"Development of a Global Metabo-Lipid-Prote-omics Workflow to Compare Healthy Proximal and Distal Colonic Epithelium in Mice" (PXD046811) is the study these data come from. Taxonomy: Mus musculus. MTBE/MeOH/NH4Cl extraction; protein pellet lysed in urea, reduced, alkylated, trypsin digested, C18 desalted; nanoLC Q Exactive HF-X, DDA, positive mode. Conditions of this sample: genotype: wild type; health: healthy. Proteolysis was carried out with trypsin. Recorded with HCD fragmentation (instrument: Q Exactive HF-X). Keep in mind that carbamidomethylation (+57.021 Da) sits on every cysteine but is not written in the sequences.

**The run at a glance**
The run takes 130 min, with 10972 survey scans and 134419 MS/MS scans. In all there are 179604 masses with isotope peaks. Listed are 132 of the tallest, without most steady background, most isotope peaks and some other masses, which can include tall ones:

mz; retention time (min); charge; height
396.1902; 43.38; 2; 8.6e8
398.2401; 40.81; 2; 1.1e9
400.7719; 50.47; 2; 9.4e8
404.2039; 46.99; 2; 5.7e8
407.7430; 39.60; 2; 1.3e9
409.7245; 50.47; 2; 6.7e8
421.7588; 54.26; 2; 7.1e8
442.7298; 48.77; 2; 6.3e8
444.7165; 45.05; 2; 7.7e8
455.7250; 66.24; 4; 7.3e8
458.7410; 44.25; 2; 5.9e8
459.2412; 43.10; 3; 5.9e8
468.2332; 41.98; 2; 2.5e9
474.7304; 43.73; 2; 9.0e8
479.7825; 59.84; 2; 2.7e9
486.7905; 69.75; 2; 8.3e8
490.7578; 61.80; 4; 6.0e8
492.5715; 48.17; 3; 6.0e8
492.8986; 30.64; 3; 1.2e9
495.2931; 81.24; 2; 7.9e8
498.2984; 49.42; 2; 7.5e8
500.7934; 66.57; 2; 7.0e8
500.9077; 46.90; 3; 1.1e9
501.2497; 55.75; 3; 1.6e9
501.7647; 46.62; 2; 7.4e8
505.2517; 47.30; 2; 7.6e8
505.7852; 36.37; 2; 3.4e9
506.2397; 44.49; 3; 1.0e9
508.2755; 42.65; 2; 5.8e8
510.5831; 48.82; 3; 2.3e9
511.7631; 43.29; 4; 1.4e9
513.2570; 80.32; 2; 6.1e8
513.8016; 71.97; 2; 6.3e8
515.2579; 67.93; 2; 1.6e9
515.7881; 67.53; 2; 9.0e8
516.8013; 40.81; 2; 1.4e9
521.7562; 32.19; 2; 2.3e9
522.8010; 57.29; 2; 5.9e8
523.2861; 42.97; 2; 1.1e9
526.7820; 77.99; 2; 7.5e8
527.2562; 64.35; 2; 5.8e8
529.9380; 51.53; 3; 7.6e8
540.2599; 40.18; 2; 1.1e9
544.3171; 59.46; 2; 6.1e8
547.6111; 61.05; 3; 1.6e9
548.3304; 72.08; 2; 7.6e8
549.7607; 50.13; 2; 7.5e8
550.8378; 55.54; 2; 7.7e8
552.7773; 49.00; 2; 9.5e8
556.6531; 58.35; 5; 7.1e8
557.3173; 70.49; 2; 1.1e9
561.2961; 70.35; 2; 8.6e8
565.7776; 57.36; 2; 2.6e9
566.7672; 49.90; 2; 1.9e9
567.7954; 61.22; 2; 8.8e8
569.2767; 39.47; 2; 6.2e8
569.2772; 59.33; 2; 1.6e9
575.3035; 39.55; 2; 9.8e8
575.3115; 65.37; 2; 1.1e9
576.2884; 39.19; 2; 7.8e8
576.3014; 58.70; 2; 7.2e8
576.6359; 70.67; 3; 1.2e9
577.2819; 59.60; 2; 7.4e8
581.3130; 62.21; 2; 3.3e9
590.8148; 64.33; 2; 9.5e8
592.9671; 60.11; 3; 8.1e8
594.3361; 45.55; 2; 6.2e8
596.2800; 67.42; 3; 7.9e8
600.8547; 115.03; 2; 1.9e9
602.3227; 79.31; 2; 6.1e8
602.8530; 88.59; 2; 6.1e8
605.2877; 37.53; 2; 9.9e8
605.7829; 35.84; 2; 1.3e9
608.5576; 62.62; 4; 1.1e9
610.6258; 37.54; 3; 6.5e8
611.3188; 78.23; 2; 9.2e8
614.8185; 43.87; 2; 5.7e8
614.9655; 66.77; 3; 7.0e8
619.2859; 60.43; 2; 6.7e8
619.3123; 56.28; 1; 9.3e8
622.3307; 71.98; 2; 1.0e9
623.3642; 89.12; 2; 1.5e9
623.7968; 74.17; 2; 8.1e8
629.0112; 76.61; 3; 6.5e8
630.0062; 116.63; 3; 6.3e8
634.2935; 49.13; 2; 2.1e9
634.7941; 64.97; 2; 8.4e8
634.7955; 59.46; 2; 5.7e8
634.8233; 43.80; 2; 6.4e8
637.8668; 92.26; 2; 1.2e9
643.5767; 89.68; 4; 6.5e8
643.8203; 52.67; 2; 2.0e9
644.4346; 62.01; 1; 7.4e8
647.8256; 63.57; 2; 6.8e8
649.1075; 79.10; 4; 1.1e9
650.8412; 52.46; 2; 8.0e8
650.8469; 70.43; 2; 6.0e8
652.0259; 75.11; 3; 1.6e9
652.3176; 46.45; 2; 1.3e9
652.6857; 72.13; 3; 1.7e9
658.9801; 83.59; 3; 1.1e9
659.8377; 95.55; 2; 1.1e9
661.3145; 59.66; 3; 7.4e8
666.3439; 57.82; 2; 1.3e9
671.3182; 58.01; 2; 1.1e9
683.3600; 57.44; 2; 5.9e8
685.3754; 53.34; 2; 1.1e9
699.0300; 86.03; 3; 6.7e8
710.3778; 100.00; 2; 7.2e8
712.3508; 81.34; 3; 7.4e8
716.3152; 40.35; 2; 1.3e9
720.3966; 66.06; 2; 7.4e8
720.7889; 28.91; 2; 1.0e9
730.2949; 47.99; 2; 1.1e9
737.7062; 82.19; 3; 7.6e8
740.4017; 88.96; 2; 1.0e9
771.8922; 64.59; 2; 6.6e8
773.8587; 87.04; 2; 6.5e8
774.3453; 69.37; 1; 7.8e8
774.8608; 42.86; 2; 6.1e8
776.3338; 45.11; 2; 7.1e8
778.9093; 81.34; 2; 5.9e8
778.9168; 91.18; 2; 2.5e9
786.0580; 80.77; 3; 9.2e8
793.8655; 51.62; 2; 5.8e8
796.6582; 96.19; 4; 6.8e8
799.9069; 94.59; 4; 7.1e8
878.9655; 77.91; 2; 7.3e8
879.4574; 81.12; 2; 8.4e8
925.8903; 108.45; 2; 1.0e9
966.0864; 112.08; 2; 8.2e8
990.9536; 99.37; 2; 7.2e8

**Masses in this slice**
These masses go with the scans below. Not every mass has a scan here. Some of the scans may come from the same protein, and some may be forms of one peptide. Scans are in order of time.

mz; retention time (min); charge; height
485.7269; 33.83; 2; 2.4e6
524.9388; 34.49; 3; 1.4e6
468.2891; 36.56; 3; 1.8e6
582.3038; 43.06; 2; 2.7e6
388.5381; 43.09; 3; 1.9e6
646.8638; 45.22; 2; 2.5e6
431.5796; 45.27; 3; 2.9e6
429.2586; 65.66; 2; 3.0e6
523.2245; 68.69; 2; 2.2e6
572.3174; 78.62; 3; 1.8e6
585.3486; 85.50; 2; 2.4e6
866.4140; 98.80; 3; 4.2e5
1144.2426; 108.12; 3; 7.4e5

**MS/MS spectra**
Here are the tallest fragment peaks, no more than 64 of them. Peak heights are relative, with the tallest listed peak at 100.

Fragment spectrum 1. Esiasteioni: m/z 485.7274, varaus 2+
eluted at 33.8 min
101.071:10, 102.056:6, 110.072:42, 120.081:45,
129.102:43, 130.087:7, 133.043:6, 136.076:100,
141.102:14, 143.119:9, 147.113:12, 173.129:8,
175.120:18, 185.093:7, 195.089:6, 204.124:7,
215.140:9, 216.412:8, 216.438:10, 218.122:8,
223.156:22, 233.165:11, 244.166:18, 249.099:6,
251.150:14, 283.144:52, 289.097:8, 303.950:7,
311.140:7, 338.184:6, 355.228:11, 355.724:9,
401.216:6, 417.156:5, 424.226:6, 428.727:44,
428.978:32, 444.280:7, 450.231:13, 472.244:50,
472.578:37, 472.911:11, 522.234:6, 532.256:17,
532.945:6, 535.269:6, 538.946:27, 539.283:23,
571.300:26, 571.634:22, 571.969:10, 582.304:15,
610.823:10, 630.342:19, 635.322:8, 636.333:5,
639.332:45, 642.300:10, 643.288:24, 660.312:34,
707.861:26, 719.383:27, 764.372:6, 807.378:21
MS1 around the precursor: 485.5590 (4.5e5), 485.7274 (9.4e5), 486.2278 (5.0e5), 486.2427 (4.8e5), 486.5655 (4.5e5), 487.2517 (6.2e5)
Ion assignments:
m/z 147.113: y1 +K
m/z 244.166: y2 +P
m/z 532.256: y4 +CQ
m/z 660.312: y5 +Q
m/z 807.378: y6 +F
m/z 311.140: b2 +YF
m/z 129.102: y1-H2O
m/z 130.087: y1-NH3
m/z 643.288: y5-NH3
m/z 283.144: a2
m/z 417.156: internal QCQ
m/z 101.071: Imm-Q
m/z 120.081: Imm-F
m/z 133.043: Imm-C(cam)
m/z 136.076: Imm-Y
Match: YFQCQPK
Reliability: high, 99%
Source protein: CAP-Gly domain-containing linker protein 1 (Clip1, Q922J3)

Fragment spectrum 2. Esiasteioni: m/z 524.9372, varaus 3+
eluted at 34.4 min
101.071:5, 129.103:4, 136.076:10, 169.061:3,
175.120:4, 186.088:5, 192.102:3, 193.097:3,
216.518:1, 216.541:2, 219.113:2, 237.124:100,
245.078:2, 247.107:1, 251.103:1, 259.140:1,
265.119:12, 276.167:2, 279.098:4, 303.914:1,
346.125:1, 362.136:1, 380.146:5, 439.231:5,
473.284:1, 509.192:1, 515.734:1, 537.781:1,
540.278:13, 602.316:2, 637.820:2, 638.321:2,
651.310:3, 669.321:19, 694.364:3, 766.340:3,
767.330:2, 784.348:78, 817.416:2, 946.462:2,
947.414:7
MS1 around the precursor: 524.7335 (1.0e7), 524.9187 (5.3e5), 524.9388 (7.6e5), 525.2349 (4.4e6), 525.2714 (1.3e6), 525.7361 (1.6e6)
Ion assignments:
m/z 175.120: y1 +R
m/z 473.284: y4 +QGL
m/z 817.416: y7 +SQE
m/z 946.462: y8 +E
m/z 537.781: y9++ +K
m/z 637.820: y11++ +AE
m/z 694.364: y12++ +L
m/z 186.088: b2 +GQ
m/z 169.061: b2-NH3
m/z 101.071: Imm-Q
m/z 638.321: y11++ M+1
Match: GQLAEKESQEQGLR
Reliability: fairly high, 90%
Source protein: Huntingtin-interacting protein 1-related protein (Hip1r, Q9JKY5)
Probably co-isolated: TYDETYTR [z=2] - b2 265.119, y2 276.167, b3 380.146, y3 439.231, b4 509.192, y4 540.278, y5 669.321, y6 784.348, y7 947.414

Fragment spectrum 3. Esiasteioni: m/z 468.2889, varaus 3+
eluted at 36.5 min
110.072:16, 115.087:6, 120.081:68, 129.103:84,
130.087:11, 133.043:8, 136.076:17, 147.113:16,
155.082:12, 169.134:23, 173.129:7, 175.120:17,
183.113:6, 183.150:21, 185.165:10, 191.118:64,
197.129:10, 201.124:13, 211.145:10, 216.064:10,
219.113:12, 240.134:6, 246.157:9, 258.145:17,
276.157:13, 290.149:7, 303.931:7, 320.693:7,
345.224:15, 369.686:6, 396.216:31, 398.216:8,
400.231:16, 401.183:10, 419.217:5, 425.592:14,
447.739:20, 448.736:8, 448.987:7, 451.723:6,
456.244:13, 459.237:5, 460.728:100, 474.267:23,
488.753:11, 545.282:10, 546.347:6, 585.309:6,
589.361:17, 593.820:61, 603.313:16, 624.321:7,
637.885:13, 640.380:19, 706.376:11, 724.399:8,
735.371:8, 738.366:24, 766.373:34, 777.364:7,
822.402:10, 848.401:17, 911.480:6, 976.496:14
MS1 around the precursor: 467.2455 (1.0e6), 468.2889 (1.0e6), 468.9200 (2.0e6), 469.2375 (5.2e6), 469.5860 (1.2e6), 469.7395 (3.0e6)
Ion assignments:
m/z 175.120: y1 +R
m/z 640.380: y6
m/z 320.693: y6++
m/z 589.361: y11++
m/z 637.885: y12++ +P
m/z 425.592: y12+++
Match: KPPLAQKPSIAPR
Reliability: fairly high, 90%
Source protein: Huntingtin-interacting protein 1-related protein (Hip1r, Q9JKY5)

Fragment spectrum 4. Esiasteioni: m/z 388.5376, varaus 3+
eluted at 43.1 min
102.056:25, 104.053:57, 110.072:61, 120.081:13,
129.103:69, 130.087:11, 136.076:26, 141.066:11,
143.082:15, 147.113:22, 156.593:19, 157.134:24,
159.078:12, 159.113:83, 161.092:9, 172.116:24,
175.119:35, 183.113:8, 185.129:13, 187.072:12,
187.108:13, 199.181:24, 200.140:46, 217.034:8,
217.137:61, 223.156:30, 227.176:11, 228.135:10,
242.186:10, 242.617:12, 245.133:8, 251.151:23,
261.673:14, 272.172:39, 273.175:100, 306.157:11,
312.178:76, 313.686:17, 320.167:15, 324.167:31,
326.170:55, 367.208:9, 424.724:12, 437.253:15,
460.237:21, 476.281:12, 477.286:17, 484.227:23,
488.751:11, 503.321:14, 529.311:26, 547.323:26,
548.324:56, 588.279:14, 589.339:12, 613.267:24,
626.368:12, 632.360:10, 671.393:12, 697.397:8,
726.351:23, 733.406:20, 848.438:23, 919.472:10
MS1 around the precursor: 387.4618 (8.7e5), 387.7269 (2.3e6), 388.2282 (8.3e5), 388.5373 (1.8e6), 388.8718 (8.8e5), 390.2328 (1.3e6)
Ion assignments:
m/z 147.113: y1 +K
m/z 503.321: y4 +DKL
m/z 632.360: y5 +E
m/z 733.406: y6 +T
m/z 367.208: y6++
m/z 848.438: y7 +D
m/z 424.724: y7++
m/z 919.472: y8 +A
m/z 460.237: y8++
m/z 245.133: b2 +ML
m/z 129.103: y1-H2O
m/z 130.087: y1-NH3
m/z 242.186: y2-H2O
m/z 217.137: a2
m/z 102.056: Imm-E
m/z 104.053: Imm-M
Match: MLADTEDKLK
Reliability: high, 99%
Source protein: CAP-Gly domain-containing linker protein 1 (Clip1, Q922J3)

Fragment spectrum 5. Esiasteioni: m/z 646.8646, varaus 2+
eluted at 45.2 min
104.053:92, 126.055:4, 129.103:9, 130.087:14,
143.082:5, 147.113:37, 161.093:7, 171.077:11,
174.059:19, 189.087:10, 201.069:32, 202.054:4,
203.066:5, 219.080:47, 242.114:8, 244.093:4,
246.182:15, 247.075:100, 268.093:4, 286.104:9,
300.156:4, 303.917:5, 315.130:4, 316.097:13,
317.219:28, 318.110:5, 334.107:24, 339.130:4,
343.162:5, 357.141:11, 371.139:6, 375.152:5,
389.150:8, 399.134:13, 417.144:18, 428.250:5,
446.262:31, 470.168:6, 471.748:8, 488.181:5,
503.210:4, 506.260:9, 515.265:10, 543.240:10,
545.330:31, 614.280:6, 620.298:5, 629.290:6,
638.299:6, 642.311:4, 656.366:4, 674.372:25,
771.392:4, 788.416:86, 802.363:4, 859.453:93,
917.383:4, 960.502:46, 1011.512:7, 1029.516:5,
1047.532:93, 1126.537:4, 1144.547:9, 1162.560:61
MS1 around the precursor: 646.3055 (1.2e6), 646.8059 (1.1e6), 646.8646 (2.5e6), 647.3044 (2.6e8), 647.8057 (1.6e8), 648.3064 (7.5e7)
Ion assignments:
m/z 147.113: y1 +K
m/z 246.182: y2 +V
m/z 317.219: y3 +A
m/z 286.104: b3 +(-17.03)-QSS
m/z 129.103: y1-H2O
m/z 130.087: y1-NH3
m/z 268.093: b3-H2O
m/z 171.077: a2
Match: (-17.03)-QSSKVKFTSAVK
Reliability: fairly high, 90%
Source protein: Protein unc-80 homolog (Unc80, Q8BLN6)
Probably co-isolated: MDSTANEVEAVK [z=2] - b2 247.075, b3 334.107, y4 446.262, y5 545.330, y6 674.372, y7 788.416, y8 859.453, y9 960.502, y10 1047.532, y11 1162.560

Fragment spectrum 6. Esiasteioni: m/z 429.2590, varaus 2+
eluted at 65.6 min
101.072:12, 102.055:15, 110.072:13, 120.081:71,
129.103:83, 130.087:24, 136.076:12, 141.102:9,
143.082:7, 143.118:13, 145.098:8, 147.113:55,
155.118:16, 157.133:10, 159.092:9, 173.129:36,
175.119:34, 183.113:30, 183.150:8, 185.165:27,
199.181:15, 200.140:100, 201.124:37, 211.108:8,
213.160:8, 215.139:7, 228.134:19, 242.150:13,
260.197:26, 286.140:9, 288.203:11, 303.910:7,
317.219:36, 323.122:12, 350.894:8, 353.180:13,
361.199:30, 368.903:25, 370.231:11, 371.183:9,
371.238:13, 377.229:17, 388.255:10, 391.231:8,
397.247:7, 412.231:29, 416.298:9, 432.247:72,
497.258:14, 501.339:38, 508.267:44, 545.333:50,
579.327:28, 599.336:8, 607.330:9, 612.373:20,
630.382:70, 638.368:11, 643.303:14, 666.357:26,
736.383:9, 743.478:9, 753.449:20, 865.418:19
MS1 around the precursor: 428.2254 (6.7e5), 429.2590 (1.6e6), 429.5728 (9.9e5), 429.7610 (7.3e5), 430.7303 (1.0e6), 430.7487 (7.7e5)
Ion assignments:
m/z 147.113: y1 +K
m/z 260.197: y2 +L
m/z 388.255: y3 +Q
m/z 501.339: y4 +L
m/z 630.382: y5 +E
m/z 228.134: b2 +NL
m/z 129.103: y1-H2O
m/z 130.087: y1-NH3
m/z 612.373: y5-H2O
m/z 211.108: b2-NH3
m/z 200.140: a2
m/z 101.072: Imm-Q
m/z 102.055: Imm-E
Match: NLELQLK
Reliability: high, 99%
Source protein: CAP-Gly domain-containing linker protein 1 (Clip1, Q922J3)

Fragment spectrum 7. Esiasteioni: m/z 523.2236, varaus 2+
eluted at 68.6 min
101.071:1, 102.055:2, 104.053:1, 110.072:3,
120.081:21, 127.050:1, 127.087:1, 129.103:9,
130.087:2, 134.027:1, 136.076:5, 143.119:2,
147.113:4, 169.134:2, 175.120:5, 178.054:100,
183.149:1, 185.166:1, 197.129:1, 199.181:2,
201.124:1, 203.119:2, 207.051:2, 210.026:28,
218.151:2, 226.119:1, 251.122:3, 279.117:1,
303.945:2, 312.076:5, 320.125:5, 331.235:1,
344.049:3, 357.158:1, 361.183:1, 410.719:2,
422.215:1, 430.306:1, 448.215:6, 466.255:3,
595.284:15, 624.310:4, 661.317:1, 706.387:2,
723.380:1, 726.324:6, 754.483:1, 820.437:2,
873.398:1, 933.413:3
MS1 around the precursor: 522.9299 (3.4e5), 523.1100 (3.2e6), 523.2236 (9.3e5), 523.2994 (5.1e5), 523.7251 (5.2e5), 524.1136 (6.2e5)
Ion assignments:
m/z 175.120: y1 +R
m/z 361.183: y3 +AD
m/z 448.215: y4 +S
m/z 595.284: y5 +F
m/z 726.324: y6 +M
m/z 873.398: y7 +F
m/z 320.125: b3 +GDF
m/z 104.053: Imm-M
m/z 120.081: Imm-F
Match: GDFMFSADR
Reliability: high, 99%
Source protein: Uracil phosphoribosyltransferase homolog (Uprt, B1AVZ0)

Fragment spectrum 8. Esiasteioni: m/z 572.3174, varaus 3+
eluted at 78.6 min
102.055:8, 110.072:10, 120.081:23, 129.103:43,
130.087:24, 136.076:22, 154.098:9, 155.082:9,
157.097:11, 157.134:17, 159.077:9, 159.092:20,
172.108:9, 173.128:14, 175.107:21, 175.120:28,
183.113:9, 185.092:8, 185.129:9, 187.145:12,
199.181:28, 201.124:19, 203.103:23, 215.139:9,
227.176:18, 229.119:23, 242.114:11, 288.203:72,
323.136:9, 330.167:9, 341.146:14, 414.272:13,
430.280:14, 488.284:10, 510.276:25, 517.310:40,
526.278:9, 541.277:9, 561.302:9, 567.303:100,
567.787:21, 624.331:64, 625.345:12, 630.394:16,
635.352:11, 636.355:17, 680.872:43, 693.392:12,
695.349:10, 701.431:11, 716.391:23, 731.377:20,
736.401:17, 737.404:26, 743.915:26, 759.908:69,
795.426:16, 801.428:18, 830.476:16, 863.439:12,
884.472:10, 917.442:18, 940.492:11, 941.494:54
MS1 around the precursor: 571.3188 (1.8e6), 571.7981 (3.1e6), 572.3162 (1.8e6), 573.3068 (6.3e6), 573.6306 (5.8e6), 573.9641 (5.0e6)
Ion assignments:
m/z 175.120: y1 +R
m/z 430.280: y4 +GVV
m/z 517.310: y5 +S
m/z 630.394: y6 +L
m/z 701.431: y7 +A
m/z 830.476: y8 +E
m/z 693.392: y13++
m/z 743.915: y14++ +T
m/z 801.428: y15++ +D
m/z 229.119: b2 +LD
m/z 330.167: b3 +T
m/z 201.124: a2
m/z 102.055: Imm-E
Match: LDTLNAEKEALSGVVR
Reliability: high, 99%
Source protein: Huntingtin-interacting protein 1-related protein (Hip1r, Q9JKY5)
Probably co-isolated: TTGFTFVVDR [z=2] - b2 203.103, y4 488.284, y5 635.352, y6 736.401, y8 940.492

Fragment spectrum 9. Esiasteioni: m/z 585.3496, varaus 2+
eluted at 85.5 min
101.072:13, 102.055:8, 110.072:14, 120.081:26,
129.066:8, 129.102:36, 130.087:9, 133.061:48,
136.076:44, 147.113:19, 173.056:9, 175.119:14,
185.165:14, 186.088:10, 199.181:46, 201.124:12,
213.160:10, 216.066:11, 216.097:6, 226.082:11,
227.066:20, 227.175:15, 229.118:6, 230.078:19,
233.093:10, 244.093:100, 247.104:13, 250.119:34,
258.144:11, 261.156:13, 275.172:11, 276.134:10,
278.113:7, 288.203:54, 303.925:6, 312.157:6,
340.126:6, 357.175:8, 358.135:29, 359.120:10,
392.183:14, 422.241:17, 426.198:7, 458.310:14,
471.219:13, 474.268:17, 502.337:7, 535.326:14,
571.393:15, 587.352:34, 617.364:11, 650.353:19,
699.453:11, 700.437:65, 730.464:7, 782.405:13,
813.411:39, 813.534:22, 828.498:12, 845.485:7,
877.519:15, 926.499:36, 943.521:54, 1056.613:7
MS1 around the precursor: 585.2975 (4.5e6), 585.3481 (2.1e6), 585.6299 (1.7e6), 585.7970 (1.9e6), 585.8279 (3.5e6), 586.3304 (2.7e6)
Ion assignments:
m/z 175.119: y1 +R
m/z 288.203: y2 +L
m/z 458.310: y4 +AV
m/z 571.393: y5 +L
m/z 699.453: y6 +Q
m/z 828.498: y7 +E
m/z 943.521: y8 +D
m/z 1056.613: y9 +L
m/z 227.175: b2 +LL
m/z 926.499: y8-NH3
m/z 199.181: a2
m/z 101.072: Imm-Q
m/z 102.055: Imm-E
Match: LLDEQLAVLR
Reliability: high, 99%
Source protein: Huntingtin-interacting protein 1-related protein (Hip1r, Q9JKY5)

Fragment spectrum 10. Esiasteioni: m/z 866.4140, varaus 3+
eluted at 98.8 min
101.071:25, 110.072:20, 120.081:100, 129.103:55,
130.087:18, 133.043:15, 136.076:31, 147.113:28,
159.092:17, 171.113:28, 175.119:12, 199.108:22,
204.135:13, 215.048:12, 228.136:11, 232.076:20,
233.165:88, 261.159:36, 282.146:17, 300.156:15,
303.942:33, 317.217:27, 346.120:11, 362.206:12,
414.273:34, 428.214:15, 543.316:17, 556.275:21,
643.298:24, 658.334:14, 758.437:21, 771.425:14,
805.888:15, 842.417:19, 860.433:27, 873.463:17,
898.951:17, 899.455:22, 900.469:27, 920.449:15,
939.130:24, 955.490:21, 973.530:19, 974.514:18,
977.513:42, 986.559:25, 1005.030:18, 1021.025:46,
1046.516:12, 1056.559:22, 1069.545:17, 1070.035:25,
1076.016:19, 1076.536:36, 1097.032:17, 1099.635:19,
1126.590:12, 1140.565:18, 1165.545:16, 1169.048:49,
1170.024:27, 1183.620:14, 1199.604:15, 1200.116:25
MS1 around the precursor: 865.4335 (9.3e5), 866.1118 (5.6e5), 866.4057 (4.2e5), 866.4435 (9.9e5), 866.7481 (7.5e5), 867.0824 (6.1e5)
Ion assignments:
m/z 147.113: y1 +K
m/z 204.135: y2 +G
m/z 317.217: y3 +L
m/z 414.273: y4 +P
m/z 543.316: y5 +E
m/z 658.334: y6 +D
m/z 771.425: y7 +L
m/z 900.469: y8 +E
m/z 1056.559: y10 +GV
m/z 1076.016: y19++
m/z 1169.048: y21++ +GE
m/z 261.159: b2 +FL
m/z 129.103: y1-H2O
m/z 130.087: y1-NH3
m/z 233.165: a2
m/z 282.146: internal LGE-H2O
m/z 300.156: internal LGE
m/z 120.081: Imm-F
m/z 133.043: Imm-C(cam)
m/z 159.092: Imm-W
Match: FLGETDFAKGEWCGVELDEPLGK
Reliability: high, 99%
Source protein: CAP-Gly domain-containing linker protein 1 (Clip1, Q922J3)

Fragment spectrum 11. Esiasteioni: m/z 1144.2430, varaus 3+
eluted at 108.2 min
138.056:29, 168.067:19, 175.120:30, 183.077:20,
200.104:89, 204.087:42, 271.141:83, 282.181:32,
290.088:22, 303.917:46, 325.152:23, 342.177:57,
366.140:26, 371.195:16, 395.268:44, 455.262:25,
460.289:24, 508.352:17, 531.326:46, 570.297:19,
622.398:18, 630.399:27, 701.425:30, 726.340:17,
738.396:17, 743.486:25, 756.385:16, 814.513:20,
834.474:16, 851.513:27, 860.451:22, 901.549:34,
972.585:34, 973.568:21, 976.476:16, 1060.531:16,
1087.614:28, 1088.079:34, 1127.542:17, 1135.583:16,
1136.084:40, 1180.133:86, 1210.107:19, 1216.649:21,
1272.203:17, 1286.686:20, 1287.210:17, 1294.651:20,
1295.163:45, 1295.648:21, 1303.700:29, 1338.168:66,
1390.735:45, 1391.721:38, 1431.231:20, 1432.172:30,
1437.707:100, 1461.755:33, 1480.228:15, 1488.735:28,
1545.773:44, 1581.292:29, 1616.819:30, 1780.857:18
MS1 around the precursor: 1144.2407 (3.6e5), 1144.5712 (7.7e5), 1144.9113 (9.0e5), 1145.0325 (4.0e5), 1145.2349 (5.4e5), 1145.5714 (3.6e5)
Ion assignments:
m/z 175.120: y1 +R
m/z 460.289: y4 +ALT
m/z 531.326: y5 +A
m/z 630.399: y6 +V
m/z 743.486: y7 +L
m/z 814.513: y8 +A
m/z 901.549: y9 +S
m/z 972.585: y10 +A
m/z 1087.614: y11 +D
m/z 1216.649: y12 +E
m/z 1303.700: y13 +S
m/z 1390.735: y14 +S
m/z 1461.755: y15 +A
m/z 1294.651: y25++
m/z 1338.168: y26++ +S
m/z 1431.231: y28++ +SV
m/z 1488.735: y29++ +D
m/z 200.104: b2 +AQ
m/z 271.141: b3 +A
m/z 342.177: b4 +A
m/z 455.262: b5 +L
m/z 570.297: b6 +D
m/z 756.385: b8 +SV
m/z 860.451: y17-H2O++
m/z 1136.084: y22-H2O++
m/z 1480.228: y29-NH3++
m/z 183.077: b2-NH3
m/z 325.152: b4-NH3
m/z 976.476: b19-H2O++
m/z 371.195: internal LEQ
m/z 1295.163: y25++ M+1
Match: AQAALDSVSGLEQGHTQYLASSEDASALVAALTR
Reliability: high, 99%
Source protein: Huntingtin-interacting protein 1-related protein (Hip1r, Q9JKY5)

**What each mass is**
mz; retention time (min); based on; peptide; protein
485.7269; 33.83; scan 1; YFQCQPK; Clip1
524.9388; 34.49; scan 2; GQLAEKESQEQGLR; Hip1r
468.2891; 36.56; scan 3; KPPLAQKPSIAPR; Hip1r
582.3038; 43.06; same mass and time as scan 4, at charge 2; MLADTEDKLK; Clip1
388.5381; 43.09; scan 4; MLADTEDKLK; Clip1
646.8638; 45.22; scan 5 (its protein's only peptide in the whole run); (-17.03)-QSSKVKFTSAVK; Unc80 (rests on one peptide)
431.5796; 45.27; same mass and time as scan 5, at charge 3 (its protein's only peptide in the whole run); (-17.03)-QSSKVKFTSAVK; Unc80 (rests on one peptide)
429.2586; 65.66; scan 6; NLELQLK; Clip1
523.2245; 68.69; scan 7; GDFMFSADR; Uprt
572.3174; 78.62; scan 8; LDTLNAEKEALSGVVR; Hip1r
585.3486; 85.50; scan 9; LLDEQLAVLR; Hip1r
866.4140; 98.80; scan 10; FLGETDFAKGEWCGVELDEPLGK; Clip1
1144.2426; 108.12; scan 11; AQAALDSVSGLEQGHTQYLASSEDASALVAALTR; Hip1r

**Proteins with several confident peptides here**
- Scans 1, 4, 6 and 10: 4 peptides of CAP-Gly domain-containing linker protein 1 (Clip1, Q922J3). These scans cover residues 229-251, 261-267, 1003-1012 and 1242-1248 of its 1391 residues.
- Scans 2, 3, 8, 9 and 11: 5 peptides of Huntingtin-interacting protein 1-related protein (Hip1r, Q9JKY5). These scans cover residues 549-564, 600-613, 616-625, 661-694 and 1037-1049 of its 1068 residues.